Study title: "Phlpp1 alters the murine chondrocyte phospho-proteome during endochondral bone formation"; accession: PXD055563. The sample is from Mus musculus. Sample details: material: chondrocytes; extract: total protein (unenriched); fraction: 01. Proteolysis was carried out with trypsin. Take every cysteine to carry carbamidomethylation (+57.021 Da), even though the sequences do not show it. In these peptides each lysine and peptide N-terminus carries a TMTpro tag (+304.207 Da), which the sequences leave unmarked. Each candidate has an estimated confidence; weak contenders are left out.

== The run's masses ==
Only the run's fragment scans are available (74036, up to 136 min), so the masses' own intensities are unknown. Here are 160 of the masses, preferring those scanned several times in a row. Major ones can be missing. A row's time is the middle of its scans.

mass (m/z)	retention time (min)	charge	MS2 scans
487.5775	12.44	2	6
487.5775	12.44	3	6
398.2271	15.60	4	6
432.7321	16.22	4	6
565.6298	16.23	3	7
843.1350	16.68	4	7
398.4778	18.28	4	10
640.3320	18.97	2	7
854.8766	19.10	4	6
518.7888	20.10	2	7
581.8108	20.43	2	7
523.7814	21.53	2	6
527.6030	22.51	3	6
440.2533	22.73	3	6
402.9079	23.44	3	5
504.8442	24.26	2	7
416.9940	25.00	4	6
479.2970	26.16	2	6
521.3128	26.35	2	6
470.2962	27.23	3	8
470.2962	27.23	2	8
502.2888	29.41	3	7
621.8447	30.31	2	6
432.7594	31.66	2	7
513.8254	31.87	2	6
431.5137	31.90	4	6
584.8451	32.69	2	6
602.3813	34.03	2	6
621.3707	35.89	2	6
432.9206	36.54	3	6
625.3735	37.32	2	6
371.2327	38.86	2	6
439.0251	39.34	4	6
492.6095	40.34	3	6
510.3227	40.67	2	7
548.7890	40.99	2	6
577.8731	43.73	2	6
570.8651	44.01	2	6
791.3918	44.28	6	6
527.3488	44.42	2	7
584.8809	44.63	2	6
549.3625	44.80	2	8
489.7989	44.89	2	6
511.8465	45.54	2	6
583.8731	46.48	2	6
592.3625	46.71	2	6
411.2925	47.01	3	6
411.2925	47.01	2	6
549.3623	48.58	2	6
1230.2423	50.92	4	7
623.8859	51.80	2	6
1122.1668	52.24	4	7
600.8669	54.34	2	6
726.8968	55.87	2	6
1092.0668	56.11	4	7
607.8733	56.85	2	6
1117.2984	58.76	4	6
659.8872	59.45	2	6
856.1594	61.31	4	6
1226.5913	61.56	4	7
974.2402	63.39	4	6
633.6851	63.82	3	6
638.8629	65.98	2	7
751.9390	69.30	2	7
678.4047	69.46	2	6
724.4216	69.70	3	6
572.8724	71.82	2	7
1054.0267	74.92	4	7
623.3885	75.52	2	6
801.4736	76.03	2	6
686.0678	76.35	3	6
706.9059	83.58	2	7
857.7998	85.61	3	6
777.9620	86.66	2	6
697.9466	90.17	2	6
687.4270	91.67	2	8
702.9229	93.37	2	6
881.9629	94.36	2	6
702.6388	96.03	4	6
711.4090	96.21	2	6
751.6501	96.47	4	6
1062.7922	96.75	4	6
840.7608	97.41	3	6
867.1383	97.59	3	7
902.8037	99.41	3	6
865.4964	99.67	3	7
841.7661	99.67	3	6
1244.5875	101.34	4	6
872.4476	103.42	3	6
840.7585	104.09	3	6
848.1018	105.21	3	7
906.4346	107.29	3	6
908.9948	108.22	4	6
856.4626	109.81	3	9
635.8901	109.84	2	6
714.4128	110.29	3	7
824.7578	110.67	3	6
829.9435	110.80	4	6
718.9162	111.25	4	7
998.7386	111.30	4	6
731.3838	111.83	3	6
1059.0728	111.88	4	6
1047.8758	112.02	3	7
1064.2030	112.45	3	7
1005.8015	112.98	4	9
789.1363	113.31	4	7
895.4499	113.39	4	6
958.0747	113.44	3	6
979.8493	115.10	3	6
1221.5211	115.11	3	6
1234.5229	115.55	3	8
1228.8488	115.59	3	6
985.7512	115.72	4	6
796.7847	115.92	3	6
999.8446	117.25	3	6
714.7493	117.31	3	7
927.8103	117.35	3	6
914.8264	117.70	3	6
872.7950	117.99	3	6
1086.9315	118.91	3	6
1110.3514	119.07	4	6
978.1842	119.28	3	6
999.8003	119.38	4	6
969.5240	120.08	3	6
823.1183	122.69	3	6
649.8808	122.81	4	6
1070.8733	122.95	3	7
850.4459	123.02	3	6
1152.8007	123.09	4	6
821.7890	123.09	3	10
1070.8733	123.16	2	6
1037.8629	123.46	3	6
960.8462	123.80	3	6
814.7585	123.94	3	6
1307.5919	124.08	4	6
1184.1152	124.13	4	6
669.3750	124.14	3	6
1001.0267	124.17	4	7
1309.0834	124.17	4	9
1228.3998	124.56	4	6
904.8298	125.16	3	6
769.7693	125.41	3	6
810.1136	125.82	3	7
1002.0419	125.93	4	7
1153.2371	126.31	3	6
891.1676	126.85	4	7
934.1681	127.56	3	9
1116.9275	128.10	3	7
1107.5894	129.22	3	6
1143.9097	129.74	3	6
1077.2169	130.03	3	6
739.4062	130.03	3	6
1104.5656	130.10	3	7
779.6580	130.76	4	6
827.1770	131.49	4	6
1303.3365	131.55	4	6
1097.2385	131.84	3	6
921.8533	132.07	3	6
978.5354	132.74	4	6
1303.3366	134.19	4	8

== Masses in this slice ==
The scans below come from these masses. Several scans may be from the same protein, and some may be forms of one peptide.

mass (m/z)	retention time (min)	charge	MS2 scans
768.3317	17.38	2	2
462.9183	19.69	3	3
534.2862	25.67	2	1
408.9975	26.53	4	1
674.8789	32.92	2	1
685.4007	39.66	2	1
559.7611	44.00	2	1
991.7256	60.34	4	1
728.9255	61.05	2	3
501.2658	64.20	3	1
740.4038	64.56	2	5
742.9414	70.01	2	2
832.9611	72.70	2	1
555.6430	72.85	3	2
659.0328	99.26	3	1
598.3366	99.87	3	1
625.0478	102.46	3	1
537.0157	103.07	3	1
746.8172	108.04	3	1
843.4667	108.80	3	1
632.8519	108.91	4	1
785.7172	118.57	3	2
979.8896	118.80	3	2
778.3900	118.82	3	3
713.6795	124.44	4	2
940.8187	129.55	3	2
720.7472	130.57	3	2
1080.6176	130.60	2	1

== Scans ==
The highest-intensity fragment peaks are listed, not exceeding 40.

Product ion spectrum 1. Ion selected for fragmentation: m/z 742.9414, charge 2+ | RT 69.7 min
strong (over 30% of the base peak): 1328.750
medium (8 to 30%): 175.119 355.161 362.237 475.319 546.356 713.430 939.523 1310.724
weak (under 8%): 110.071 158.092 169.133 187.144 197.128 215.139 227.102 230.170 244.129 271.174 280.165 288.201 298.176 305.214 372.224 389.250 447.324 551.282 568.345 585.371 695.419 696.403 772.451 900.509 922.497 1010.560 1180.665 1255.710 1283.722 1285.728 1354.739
Ion assignments:
ion	m/z
y1	175.119
y2	288.201
y3	389.250
y5	585.371
y6	713.430
y8	939.523
y9	1010.560
b1	362.237
b2	475.319
b3	546.356
b5	772.451
b6	900.509
y1-NH3	158.092
y2-NH3	271.174
y3-NH3	372.224
y5-NH3	568.345
y6-H2O	695.419
y6-NH3	696.403
y8-NH3	922.497
a2	447.324
internal PV-CO	169.133
internal TL-CO	187.144
internal PV	197.128
internal TL	215.139
internal PE	227.102
internal PVT-H2O	280.165
internal PVT	298.176
internal PEQ	355.161
internal PEQPV	551.282
whole tag	305.214
First choice: GLAPEQPVTLR
Match probability: 99%

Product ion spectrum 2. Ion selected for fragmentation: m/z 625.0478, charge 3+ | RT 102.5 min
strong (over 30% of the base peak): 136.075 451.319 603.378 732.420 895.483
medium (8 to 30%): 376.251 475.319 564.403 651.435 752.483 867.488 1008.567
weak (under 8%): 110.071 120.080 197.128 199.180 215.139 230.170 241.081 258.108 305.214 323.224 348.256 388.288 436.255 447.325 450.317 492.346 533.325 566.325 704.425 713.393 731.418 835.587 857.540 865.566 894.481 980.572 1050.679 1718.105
Ion assignments:
ion	m/z
y1	451.319
y2	564.403
y3	651.435
y4	752.483
y5	865.566
b1	376.251
b2	475.319
b3	603.378
b4	732.420
b5	895.483
b6	1008.567
a1	348.256
a2	447.325
a4	704.425
a5	867.488
a6	980.572
internal IT-H2O	197.128
internal IT	215.139
internal QE	258.108
Y immonium	136.075
whole tag	305.214
First choice: AVQEYIITSIK
Match probability: 99%

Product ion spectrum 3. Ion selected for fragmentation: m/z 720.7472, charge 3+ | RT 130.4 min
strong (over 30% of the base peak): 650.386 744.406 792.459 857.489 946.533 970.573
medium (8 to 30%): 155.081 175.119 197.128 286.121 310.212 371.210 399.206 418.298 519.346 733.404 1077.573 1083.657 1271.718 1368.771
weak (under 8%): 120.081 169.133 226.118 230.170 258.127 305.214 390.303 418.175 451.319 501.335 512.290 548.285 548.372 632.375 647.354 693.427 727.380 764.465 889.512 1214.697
Ion assignments:
ion	m/z
y1	175.119
y4	548.285
y5	647.354
y6	744.406
y7	857.489
y8	970.573
y9	1083.657
y10	1214.697
y11	1271.718
y12	1368.771
b1	418.298
b2	519.346
b3	650.386
b5	792.459
b6	889.512
b7	946.533
b8	1077.573
y3-NH3	418.175
y6-NH3	727.380
b2-H2O	501.335
b3-H2O	632.375
a1	390.303
a5	764.465
internal PG	155.081
internal PV-CO	169.133
internal PV	197.128
internal APG	226.118
internal PGM	286.121
internal LPV	310.212
internal PGMI	399.206
internal PGMIL	512.290
whole tag	305.214
First choice: ITMAAPGMILLPVIMER
Match probability: 99%

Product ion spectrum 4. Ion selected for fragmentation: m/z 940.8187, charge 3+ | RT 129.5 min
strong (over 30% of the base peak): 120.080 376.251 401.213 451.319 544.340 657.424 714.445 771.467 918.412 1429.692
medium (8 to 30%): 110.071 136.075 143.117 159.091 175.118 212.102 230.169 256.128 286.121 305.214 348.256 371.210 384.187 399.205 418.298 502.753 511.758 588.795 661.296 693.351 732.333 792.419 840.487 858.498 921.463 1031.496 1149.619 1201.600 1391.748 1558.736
Ion assignments:
ion	m/z
y1	175.118
y3	401.213
y5	661.296
y6	732.333
y7	918.412
y8	1031.496
y10	1201.600
y12	1429.692
y13	1558.736
b1	376.251
b3	544.340
b4	657.424
b5	714.445
b6	771.467
b7	858.498
b10	1149.619
b12	1391.748
y3-NH3	384.187
b7-H2O	840.487
a1	348.256
internal PMG	286.121
internal PMGL	399.205
F immonium	120.080
W immonium	159.091
whole tag	305.214
First choice: APALGGSFSGLEPMGLLWAMEPER
Match probability: 99%

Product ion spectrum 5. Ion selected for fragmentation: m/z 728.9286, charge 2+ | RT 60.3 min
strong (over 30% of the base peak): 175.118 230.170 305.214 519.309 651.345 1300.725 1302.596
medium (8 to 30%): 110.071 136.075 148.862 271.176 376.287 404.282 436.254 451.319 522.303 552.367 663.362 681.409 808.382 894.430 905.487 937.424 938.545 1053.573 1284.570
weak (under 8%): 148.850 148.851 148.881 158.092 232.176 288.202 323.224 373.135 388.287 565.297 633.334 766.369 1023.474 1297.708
Ion assignments:
ion	m/z
y1	451.319
y2	552.367
y3	681.409
y6	938.545
y7	1053.573
b1	404.282
b2	519.309
b4	663.362
b6	905.487
a1	376.287
whole tag	305.214
First choice: VN(+0.98)GSLETK
Match probability: 99%

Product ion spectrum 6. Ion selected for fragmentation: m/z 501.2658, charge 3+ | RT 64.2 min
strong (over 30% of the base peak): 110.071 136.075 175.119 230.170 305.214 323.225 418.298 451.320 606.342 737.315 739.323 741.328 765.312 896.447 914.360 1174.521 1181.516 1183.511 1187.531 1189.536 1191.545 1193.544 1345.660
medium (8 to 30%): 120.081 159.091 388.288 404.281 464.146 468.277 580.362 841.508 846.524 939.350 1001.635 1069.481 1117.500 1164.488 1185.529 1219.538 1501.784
Ion assignments:
ion	m/z
y1	451.320
y4	896.447
b1	404.281
b3	606.342
precursor	1501.784
Y immonium	136.075
whole tag	305.214
First choice: VSDYEMK with a sodium ion in place of a proton (+21.982 Da); the site is not settled
Match probability: 25%

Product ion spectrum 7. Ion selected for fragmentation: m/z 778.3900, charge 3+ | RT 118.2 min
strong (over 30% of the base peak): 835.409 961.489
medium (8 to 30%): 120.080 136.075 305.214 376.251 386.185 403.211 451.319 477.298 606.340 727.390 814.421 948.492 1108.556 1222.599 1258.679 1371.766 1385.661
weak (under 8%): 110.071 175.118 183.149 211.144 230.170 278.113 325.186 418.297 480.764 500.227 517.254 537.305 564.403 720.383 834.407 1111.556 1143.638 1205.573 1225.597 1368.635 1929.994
Ion assignments:
ion	m/z
y1	175.118
y3	403.211
y4	517.254
y6	727.390
y7	814.421
y8	961.489
y9	1108.556
y10	1222.599
y11	1385.661
b1	376.251
b2	477.298
b3	606.340
b4	720.383
b5	835.409
b6	948.492
b7	1111.556
b8	1225.597
y3-NH3	386.185
y4-NH3	500.227
y10-NH3	1205.573
y11-NH3	1368.635
internal PL-CO	183.149
internal PL	211.144
internal YN	278.113
internal PLN	325.186
F immonium	120.080
Y immonium	136.075
whole tag	305.214
First choice: ATENDIYNFFSPLNPMR
Match probability: 99%

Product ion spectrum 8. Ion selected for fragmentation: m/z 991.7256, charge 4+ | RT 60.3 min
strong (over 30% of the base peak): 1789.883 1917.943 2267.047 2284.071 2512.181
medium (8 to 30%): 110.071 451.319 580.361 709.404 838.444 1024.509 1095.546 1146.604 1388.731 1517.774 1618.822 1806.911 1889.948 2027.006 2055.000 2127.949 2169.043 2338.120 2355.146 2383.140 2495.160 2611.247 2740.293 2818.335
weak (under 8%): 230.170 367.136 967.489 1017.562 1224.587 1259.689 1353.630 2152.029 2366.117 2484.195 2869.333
Ion assignments:
ion	m/z
y1	451.319
y2	580.361
y3	709.404
y4	838.444
y5	967.489
y6	1024.509
y7	1095.546
y8	1224.587
y9	1353.630
b6	1017.562
b7	1146.604
b8	1259.689
b9	1388.731
b10	1517.774
b11	1618.822
b13	1789.883
b14	1917.943
b15	2055.000
b16	2169.043
b17	2284.071
b18	2383.140
b19	2512.181
b20	2611.247
b21	2740.293
b22	2869.333
b16-NH3	2152.029
b17-NH3	2267.047
b18-NH3	2366.117
b19-NH3	2495.160
a14	1889.948
a15	2027.006
a18	2355.146
a19	2484.195
internal HND	367.136
H immonium	110.071
First choice: VAQREEELEETGNQHNDVEVEEAGEEEEK
Match probability: 99%

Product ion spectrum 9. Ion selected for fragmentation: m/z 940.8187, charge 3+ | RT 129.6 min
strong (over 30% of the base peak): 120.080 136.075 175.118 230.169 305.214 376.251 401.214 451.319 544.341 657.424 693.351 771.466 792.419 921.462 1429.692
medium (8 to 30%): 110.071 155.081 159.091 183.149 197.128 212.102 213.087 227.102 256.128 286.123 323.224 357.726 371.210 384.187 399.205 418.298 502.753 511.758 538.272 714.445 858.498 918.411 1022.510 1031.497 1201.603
The same precursor as scan 4 and at about the same time. Recurring here: scan 4's b6, b7, y1, y3, y7, y8, y10 and y12.
Ion assignments:
ion	m/z
y1	175.118
y3	401.214
y7	918.411
y8	1031.497
y10	1201.603
y12	1429.692
b1	376.251
b3	544.341
b4	657.424
b5	714.445
b6	771.466
b7	858.498
y3-NH3	384.187
internal EP	227.102
internal PMG	286.123
internal LWA	371.210
internal PMGL	399.205
F immonium	120.080
W immonium	159.091
whole tag	305.214
First choice: APALGGSFSGLEPMGLLWAMEPER
Match probability: 99%

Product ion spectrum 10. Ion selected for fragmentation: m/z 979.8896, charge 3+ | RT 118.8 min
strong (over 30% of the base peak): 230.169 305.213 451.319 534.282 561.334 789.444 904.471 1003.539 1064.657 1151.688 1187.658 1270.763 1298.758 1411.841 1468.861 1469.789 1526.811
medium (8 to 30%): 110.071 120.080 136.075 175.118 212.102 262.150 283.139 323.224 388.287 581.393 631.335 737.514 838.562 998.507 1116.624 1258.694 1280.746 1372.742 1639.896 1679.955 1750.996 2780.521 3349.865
Ion assignments:
ion	m/z
y1	175.118
y2	262.150
y5	561.334
y7	789.444
y8	904.471
y9	1003.539
y10	1116.624
y11	1187.658
y12	1258.694
y13	1372.742
y14	1469.789
y15	1526.811
y16	1639.896
b1	737.514
b2	838.562
b4	1064.657
b5	1151.688
b6	1298.758
b7	1411.841
b8	1468.861
b10	1679.955
b11	1750.996
b6-H2O	1280.746
a6	1270.763
internal PN	212.102
internal PNA	283.139
F immonium	120.080
whole tag	305.213
First choice: KTPESFLGPNAALVDLDSLVSR
Match probability: 99%

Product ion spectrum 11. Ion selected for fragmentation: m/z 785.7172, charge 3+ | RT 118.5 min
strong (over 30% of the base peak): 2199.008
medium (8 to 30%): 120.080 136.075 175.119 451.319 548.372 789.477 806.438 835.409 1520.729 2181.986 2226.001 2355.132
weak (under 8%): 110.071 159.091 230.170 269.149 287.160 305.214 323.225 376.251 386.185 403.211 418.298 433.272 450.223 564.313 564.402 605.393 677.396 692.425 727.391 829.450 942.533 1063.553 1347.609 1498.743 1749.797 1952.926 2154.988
Ion assignments:
ion	m/z
y1	175.119
y3	403.211
y6	727.391
y12	1498.743
y14	1749.797
b1	376.251
b14	1952.926
y3-NH3	386.185
precursor	2355.132
F immonium	120.080
Y immonium	136.075
whole tag	305.214
First choice: ATENDIYNFFSPLNPMR and a sodium ion in place of a proton (+21.982 Da), position not fixed by the fragments
Match probability: 40%

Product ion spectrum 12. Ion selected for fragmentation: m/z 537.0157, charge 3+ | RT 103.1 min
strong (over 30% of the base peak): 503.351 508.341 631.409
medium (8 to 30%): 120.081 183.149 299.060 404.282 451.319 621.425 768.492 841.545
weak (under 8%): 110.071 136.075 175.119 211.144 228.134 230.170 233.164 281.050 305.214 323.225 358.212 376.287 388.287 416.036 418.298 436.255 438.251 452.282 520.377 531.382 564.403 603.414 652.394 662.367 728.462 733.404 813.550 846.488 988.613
Ion assignments:
ion	m/z
y1	451.319
y2	508.341
y3	621.425
y4	768.492
b1	404.282
b2	503.351
b3	631.409
b4	728.462
b5	841.545
b6	988.613
a1	376.287
a3	603.414
a5	813.550
internal PL-CO	183.149
internal PL	211.144
internal VQ	228.134
internal PLF	358.212
F immonium	120.081
whole tag	305.214
First choice: VVQPLFLGK
Match probability: 99%

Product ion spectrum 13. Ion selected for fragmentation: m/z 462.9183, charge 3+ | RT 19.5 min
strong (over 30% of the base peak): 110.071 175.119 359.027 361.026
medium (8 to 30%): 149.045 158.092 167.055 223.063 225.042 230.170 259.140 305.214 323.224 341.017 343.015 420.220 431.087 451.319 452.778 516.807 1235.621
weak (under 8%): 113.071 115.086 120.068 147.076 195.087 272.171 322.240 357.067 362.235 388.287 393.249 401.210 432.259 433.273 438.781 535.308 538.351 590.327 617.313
Ion assignments: none
First choice: no peptide assigned

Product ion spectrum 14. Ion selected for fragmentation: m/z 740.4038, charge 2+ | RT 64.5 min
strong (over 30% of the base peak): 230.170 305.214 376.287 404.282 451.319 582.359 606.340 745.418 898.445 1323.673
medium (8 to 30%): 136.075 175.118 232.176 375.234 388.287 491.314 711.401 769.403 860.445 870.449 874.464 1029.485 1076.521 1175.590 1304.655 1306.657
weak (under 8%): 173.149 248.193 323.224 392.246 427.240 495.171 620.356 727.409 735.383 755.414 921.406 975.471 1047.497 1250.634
Ion assignments:
ion	m/z
y1	451.319
y2	582.359
y3	711.401
y4	874.464
y6	1076.521
b1	404.282
b2	491.314
b3	606.340
b4	769.403
b5	898.445
b6	1029.485
a1	376.287
a5	870.449
internal SDYE	495.171
Y immonium	136.075
whole tag	305.214
First choice: VSDYEMK
Match probability: 99%

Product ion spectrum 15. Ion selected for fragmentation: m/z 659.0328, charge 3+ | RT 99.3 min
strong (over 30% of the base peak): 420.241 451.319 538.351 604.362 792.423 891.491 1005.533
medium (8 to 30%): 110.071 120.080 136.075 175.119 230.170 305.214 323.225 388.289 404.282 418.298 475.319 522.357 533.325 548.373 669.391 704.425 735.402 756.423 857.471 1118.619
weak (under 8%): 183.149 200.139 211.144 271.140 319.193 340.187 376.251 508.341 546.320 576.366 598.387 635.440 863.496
Ion assignments:
ion	m/z
y1	451.319
y2	538.351
y3	669.391
y4	756.423
y5	857.471
b1	420.241
b2	533.325
b3	604.362
b4	735.402
b5	792.423
b6	891.491
b7	1005.533
b8	1118.619
a3	576.366
a6	863.496
internal GVN	271.140
whole tag	305.214
First choice: N(+0.98)LAMGVNLTSMSK
Match probability: 99%

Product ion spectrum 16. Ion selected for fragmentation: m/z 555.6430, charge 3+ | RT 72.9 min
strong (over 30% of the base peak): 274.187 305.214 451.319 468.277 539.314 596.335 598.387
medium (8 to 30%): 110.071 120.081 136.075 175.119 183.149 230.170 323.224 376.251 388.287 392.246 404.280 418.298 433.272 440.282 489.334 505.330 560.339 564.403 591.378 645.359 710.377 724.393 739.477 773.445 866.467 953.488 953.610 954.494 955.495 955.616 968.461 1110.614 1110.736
Ion assignments:
ion	m/z
y1	451.319
y2	598.387
b1	468.277
b2	539.314
b3	596.335
b4	724.393
b6	968.461
a1	440.282
F immonium	120.081
Y immonium	136.075
whole tag	305.214
First choice: YAGQEDVFK
Match probability: 99%

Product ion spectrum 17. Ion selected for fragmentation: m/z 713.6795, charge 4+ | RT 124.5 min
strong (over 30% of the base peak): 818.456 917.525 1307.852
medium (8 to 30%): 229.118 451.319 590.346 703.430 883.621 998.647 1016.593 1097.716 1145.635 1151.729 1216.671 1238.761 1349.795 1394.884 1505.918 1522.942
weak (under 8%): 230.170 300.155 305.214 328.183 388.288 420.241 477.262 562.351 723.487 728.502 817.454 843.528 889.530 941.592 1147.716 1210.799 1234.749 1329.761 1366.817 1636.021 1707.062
Ion assignments:
ion	m/z
y1	451.319
y2	883.621
y3	998.647
y4	1097.716
y5	1210.799
y6	1307.852
y7	1394.884
y8	1522.942
y9	1636.021
y10	1707.062
b1	420.241
b2	477.262
b3	590.346
b4	703.430
b5	818.456
b6	917.525
b7	1016.593
b8	1145.635
b9	1216.671
b10	1329.761
y8-NH3	1505.918
a3	562.351
a6	889.530
internal LD	229.118
internal VEA	300.155
whole tag	305.214
First choice: DGLLDVVEALQSPLVDKK
Match probability: 99%

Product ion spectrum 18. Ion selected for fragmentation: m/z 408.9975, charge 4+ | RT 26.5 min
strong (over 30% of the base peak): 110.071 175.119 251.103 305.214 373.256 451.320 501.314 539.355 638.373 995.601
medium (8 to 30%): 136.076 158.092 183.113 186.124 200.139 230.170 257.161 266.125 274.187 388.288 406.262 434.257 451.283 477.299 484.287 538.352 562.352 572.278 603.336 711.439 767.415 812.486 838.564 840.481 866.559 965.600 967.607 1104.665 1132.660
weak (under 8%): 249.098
Ion assignments:
ion	m/z
y1	175.119
y2	274.187
y3	373.256
y4	501.314
y5	638.373
y6	767.415
b1	434.257
b2	866.559
b3	995.601
b4	1132.660
y1-NH3	158.092
y2-NH3	257.161
y4-NH3	484.287
a1	406.262
a2	838.564
a3	967.607
a4	1104.665
internal HQ	266.125
internal KE	562.352
H immonium	110.071
whole tag	305.214
First choice: EKEHQVVR
Match probability: 99%

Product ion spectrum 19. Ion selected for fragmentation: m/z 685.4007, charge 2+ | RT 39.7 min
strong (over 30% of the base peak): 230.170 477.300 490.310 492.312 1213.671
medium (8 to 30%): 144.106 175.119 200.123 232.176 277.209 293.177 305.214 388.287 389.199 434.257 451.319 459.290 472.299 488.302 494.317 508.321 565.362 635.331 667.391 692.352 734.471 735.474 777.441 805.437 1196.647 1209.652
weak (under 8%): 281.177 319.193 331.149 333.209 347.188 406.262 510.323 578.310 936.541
Ion assignments:
ion	m/z
y1	451.319
y2	565.362
y6	936.541
b1	434.257
b3	578.310
b4	692.352
b5	805.437
a1	406.262
a5	777.441
whole tag	305.214
First choice: EGSNINK
Match probability: 99%

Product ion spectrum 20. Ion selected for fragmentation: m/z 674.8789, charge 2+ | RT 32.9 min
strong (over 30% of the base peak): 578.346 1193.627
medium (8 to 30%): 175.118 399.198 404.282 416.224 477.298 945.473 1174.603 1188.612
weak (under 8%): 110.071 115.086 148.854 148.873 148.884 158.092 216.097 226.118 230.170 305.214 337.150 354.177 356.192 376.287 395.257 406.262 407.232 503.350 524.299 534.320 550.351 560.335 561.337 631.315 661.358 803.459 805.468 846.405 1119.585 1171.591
Ion assignments:
ion	m/z
y1	175.118
y4	416.224
y6	631.315
y8	846.405
y9	945.473
b1	404.282
b2	503.350
b5	805.468
y1-NH3	158.092
y4-NH3	399.198
a1	376.287
whole tag	305.214
First choice: VVSQSQPGSR
Match probability: 99%

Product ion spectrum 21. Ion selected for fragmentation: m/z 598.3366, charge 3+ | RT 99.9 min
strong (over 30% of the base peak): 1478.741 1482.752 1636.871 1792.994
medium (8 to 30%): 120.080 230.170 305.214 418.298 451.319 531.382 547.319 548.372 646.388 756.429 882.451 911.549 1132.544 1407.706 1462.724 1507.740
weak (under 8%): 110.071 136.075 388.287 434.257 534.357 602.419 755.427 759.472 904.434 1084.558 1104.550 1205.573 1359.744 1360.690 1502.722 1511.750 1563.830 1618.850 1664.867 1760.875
Ion assignments:
ion	m/z
y1	451.319
y2	548.372
y5	911.549
y9	1359.744
b1	434.257
b5	882.451
b7	1132.544
a7	1104.550
precursor	1792.994
F immonium	120.080
whole tag	305.214
First choice: EVSFDVELPK plus a sodium ion in place of a proton (+21.982 Da), site not determined
Match probability: 90%

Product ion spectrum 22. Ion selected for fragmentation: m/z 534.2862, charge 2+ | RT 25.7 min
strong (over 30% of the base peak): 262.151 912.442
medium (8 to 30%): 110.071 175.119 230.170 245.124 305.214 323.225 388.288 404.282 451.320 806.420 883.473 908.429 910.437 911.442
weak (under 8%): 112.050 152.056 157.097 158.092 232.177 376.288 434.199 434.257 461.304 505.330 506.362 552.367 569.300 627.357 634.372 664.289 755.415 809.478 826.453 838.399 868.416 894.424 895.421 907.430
Ion assignments:
ion	m/z
y1	175.119
y2	262.151
y4	434.199
y6	664.289
b1	404.282
b2	505.330
b3	634.372
b5	806.420
y1-NH3	158.092
y2-NH3	245.124
a1	376.288
whole tag	305.214
First choice: VTEGDSR
Match probability: 99%

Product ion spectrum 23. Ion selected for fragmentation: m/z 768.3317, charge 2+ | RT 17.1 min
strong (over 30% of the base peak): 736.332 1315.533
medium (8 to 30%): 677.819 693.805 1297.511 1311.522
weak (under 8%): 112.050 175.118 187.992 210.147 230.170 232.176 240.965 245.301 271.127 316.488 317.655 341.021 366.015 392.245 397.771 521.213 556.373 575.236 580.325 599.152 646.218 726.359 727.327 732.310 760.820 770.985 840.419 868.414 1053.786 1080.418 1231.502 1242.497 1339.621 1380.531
Ion assignments:
ion	m/z
y1	175.118
y4	521.213
b1	392.245
b3	580.325
b5	868.414
y6-CH4SO	732.310
y9-CH4SO	1080.418
a5	840.419
precursor-CH4SO(2+)	736.332
First choice: SSTCQM(+15.99)CGER
Match probability: 90%

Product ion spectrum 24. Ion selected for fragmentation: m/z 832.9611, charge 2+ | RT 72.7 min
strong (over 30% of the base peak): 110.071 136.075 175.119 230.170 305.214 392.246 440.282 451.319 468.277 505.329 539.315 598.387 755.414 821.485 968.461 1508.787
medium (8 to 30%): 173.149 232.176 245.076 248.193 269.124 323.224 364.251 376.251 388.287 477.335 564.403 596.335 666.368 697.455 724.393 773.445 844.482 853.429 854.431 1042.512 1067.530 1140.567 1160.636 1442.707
The same neutral mass as scan 16, in a different charge state and at about the same time. The peaks in common include scan 16's b1, b2, b3, b4, b6, y1 and y2.
Ion assignments:
ion	m/z
y1	451.319
y2	598.387
y3	697.455
b1	468.277
b2	539.315
b3	596.335
b4	724.393
b5	853.429
b6	968.461
b7	1067.530
a1	440.282
Y immonium	136.075
whole tag	305.214
b5+i	854.431
First choice: YAGQEDVFK
Match probability: 99%

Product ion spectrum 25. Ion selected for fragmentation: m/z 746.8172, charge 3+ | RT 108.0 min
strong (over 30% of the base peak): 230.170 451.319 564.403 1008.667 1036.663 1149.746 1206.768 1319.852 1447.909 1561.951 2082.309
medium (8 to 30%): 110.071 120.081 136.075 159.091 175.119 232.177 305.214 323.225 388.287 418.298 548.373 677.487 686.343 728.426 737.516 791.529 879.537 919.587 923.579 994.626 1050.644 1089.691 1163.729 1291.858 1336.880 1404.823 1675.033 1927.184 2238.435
Ion assignments:
ion	m/z
y1	451.319
y2	564.403
y3	677.487
y4	791.529
y5	919.587
y7	1089.691
b1	737.516
b3	923.579
b4	1036.663
b5	1149.746
b6	1206.768
b7	1319.852
b8	1447.909
b9	1561.951
b10	1675.033
a4	1008.667
a7	1291.858
precursor	2238.435
whole tag	305.214
First choice: KEGLLGLQNLLK
Match probability: 99%

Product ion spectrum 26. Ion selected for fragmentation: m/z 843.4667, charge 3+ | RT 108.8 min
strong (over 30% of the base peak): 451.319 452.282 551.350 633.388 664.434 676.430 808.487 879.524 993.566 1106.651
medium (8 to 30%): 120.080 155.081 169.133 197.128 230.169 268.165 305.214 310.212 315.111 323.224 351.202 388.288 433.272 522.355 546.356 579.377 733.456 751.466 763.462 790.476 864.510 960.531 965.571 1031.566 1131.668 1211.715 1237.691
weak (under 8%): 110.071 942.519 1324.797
Ion assignments:
ion	m/z
y1	451.319
y2	522.355
y3	579.377
y4	676.430
y5	763.462
y6	864.510
y9	1131.668
b1	452.282
b2	551.350
b3	664.434
b4	751.466
b5	808.487
b6	879.524
b7	993.566
b8	1106.651
b9	1237.691
b4-H2O	733.456
b5-H2O	790.476
a7	965.571
internal PG	155.081
internal PGL	268.165
internal CPG	315.111
F immonium	120.080
whole tag	305.214
First choice: FVLSGANIMCPGLTSPGAK
Match probability: 99%

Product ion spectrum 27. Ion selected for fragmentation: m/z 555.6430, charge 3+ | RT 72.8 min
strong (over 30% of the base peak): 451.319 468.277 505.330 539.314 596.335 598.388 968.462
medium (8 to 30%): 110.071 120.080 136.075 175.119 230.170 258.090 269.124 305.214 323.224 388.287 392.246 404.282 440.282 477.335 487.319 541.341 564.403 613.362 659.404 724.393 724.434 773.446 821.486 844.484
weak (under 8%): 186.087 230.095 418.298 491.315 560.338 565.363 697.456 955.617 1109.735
Same precursor as scan 16 and at about the same time. Recurring here: that scan's b1, b2, b3, b4, b6, y1 and y2.
Ion assignments:
ion	m/z
y1	451.319
y2	598.388
y3	697.456
b1	468.277
b2	539.314
b3	596.335
b4	724.393
b6	968.462
a1	440.282
internal GQ	186.087
F immonium	120.080
Y immonium	136.075
whole tag	305.214
First choice: YAGQEDVFK
Match probability: 99%

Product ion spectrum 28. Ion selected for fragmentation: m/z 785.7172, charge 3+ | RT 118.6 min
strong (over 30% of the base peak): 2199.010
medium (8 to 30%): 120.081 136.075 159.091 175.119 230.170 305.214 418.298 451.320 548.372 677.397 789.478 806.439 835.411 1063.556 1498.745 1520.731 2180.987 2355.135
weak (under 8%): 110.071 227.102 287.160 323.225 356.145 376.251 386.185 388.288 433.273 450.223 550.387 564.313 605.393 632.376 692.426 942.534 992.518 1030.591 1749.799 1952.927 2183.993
Ion assignments:
ion	m/z
y1	175.119
y12	1498.745
y14	1749.799
b1	376.251
b14	1952.927
y3-NH3	386.185
precursor	2355.135
F immonium	120.081
Y immonium	136.075
whole tag	305.214
First choice: ATENDIYNFFSPLNPMR, carrying a sodium ion in place of a proton (+21.982 Da) at an undetermined site
Match probability: 40%

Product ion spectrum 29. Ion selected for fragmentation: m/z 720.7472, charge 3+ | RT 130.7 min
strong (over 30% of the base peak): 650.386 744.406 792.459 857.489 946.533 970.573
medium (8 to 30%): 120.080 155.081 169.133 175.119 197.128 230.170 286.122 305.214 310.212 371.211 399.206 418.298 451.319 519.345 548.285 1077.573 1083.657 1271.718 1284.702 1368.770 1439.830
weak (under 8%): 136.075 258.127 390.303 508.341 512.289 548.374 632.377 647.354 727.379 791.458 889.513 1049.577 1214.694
The same precursor as scan 3 and at about the same time. Shared peaks include scan 3's y5, y6, y7, y8, y9, y10, y11 and y12.
Ion assignments:
ion	m/z
y1	175.119
y4	548.285
y5	647.354
y6	744.406
y7	857.489
y8	970.573
y9	1083.657
y10	1214.694
y11	1271.718
y12	1368.770
b1	418.298
b2	519.345
b3	650.386
b5	792.459
b6	889.513
b7	946.533
b8	1077.573
y6-NH3	727.379
b3-H2O	632.377
a1	390.303
a8	1049.577
internal PG	155.081
internal PV-CO	169.133
internal PV	197.128
internal PGM	286.122
internal LPV	310.212
internal PGMI	399.206
internal PGMIL	512.289
whole tag	305.214
First choice: ITMAAPGMILLPVIMER
Match probability: 99%

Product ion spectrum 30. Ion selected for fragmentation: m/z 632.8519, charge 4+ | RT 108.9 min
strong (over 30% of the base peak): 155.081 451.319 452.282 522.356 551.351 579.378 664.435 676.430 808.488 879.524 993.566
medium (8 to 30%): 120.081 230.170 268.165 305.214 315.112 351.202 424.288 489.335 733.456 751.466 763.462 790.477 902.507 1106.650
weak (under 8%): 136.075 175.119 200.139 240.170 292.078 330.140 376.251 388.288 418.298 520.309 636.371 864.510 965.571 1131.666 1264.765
Same neutral mass as scan 26, in a different charge state and at about the same time. Shared peaks include scan 26's b8, y1, y2, y3, y4, y5, y6 and y9.
Ion assignments:
ion	m/z
y1	451.319
y2	522.356
y3	579.378
y4	676.430
y5	763.462
y6	864.510
y9	1131.666
b1	452.282
b2	551.351
b3	664.435
b4	751.466
b5	808.488
b6	879.524
b7	993.566
b8	1106.650
b4-H2O	733.456
b5-H2O	790.477
a1	424.288
a7	965.571
internal PG	155.081
internal PGL	268.165
internal MC	292.078
internal CPG	315.112
internal SGAN	330.140
F immonium	120.081
whole tag	305.214
First choice: FVLSGANIMCPGLTSPGAK
Match probability: 99%

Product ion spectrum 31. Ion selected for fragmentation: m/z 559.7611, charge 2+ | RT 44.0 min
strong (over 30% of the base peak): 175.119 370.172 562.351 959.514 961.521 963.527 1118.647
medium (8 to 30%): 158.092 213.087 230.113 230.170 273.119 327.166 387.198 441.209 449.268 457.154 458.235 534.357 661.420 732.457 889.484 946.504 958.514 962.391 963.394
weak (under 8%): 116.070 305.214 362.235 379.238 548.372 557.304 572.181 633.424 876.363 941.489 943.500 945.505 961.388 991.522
Ion assignments:
ion	m/z
y4	457.154
y5	572.181
whole tag	305.214
First choice: IEDEEAS + a sodium ion in place of a proton (+21.982 Da) (site open)
Match probability: 35%

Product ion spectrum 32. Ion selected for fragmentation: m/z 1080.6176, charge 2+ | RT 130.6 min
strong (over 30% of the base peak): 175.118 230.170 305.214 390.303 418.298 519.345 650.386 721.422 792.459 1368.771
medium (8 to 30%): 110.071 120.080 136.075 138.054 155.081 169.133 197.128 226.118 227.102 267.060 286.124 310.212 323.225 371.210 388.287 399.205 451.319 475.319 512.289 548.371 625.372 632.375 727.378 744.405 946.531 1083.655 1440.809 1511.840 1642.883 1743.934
The same neutral mass as scan 3, in a different charge state and at about the same time. Recurring here: scan 3's b2, b3, b5, b7, y1, y6, y9 and y12.
Ion assignments:
ion	m/z
y1	175.118
y6	744.405
y9	1083.655
y12	1368.771
b1	418.298
b2	519.345
b3	650.386
b4	721.422
b5	792.459
b7	946.531
y6-NH3	727.378
b3-H2O	632.375
a1	390.303
internal PG	155.081
internal PV-CO	169.133
internal PV	197.128
internal APG	226.118
internal LPV	310.212
internal PGMI	399.205
internal PGMIL	512.289
internal PGMILL	625.372
whole tag	305.214
First choice: ITMAAPGMILLPVIMER
Match probability: 99%

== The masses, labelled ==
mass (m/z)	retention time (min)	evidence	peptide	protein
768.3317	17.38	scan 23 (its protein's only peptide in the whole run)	SSTCQM(+15.99)CGER	Tspan31 (rests on one peptide)
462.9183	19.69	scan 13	unknown	-
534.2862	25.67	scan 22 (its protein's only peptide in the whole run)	VTEGDSR	Msh3 (rests on one peptide)
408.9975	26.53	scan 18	EKEHQVVR	Pnn
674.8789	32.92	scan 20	VVSQSQPGSR	a variant or close relative of Clasp1
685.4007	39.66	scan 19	EGSNINK	Kif13b
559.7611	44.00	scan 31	IEDEEAS + a sodium ion in place of a proton (+21.982 Da) (site open) (only a guess)	Pcna, if the peptide is right
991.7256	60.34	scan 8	VAQREEELEETGNQHNDVEVEEAGEEEEK	Pnn
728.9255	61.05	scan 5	VN(+0.98)GSLETK	Vdac1
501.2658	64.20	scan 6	VSDYEMK and a sodium ion in place of a proton (+21.982 Da), position not fixed by the fragments (only a guess)	Pcna, if the peptide is right
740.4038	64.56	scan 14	VSDYEMK	Pcna
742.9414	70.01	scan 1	GLAPEQPVTLR	Acot2 (or a close relative)
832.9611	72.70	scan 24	YAGQEDVFK	Kif13b
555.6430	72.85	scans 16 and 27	YAGQEDVFK	Kif13b
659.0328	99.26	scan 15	N(+0.98)LAMGVNLTSMSK	Pcna
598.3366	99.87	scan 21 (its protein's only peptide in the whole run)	EVSFDVELPK and a sodium ion in place of a proton (+21.982 Da), position not fixed by the fragments	Itih3 (rests on one peptide)
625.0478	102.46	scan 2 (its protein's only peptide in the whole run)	AVQEYIITSIK	Kiaa1549 (rests on one peptide)
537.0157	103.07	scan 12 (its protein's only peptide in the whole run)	VVQPLFLGK	Abcc4 (rests on one peptide)
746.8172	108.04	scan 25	KEGLLGLQNLLK	Clasp1 (or a close relative)
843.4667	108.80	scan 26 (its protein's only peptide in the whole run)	FVLSGANIMCPGLTSPGAK	Mcts1 (or a close relative) (rests on one peptide)
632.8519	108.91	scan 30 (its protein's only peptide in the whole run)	FVLSGANIMCPGLTSPGAK	Mcts1 (or a close relative) (rests on one peptide)
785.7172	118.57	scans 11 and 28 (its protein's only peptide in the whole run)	ATENDIYNFFSPLNPMR with a sodium ion in place of a proton (+21.982 Da) (unlocalised) (only a guess)	Hnrnph2, if the peptide is right (rests on one peptide)
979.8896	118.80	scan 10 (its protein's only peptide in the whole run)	KTPESFLGPNAALVDLDSLVSR	Epn1 (rests on one peptide)
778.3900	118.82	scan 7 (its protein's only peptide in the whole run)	ATENDIYNFFSPLNPMR	Hnrnph2 (rests on one peptide)
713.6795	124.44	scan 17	DGLLDVVEALQSPLVDKK	Acot2
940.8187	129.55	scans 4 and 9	APALGGSFSGLEPMGLLWAMEPER	Acot2
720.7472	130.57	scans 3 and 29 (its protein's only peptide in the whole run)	ITMAAPGMILLPVIMER	Sfxn2 (rests on one peptide)
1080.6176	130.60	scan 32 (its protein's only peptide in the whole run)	ITMAAPGMILLPVIMER	Sfxn2 (rests on one peptide)

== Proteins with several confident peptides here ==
- Scans 1, 4, 9 and 17: 3 peptides of Acyl-coenzyme A thioesterase 2, mitochondrial (Acot2, Q9QYR9). These scans cover residues 66-76, 106-129 and 328-345 of its 453 residues. 1 of the peptides could also come from a close relative.
- Scans 8 and 18: 2 peptides of Pinin (Pnn, O35691). These scans cover residues 291-298 and 311-339 of its 725 residues.
- Scans 14 and 15: 2 peptides of Proliferating cell nuclear antigen (Pcna, P17918). These scans cover residues 65-77 and 111-117 of its 261 residues. Scans 6 and 31 may belong here too.
- Scans 16, 19, 24 and 27: 2 peptides of Kinesin family member 13B (Kif13b, A0A286YCV9). These scans cover residues 73-81 and 272-278 of its 1847 residues.
- Scans 20 and 25: 2 peptides of CLIP-associating protein 1 (Clasp1, Q80TV8) or of its close relatives.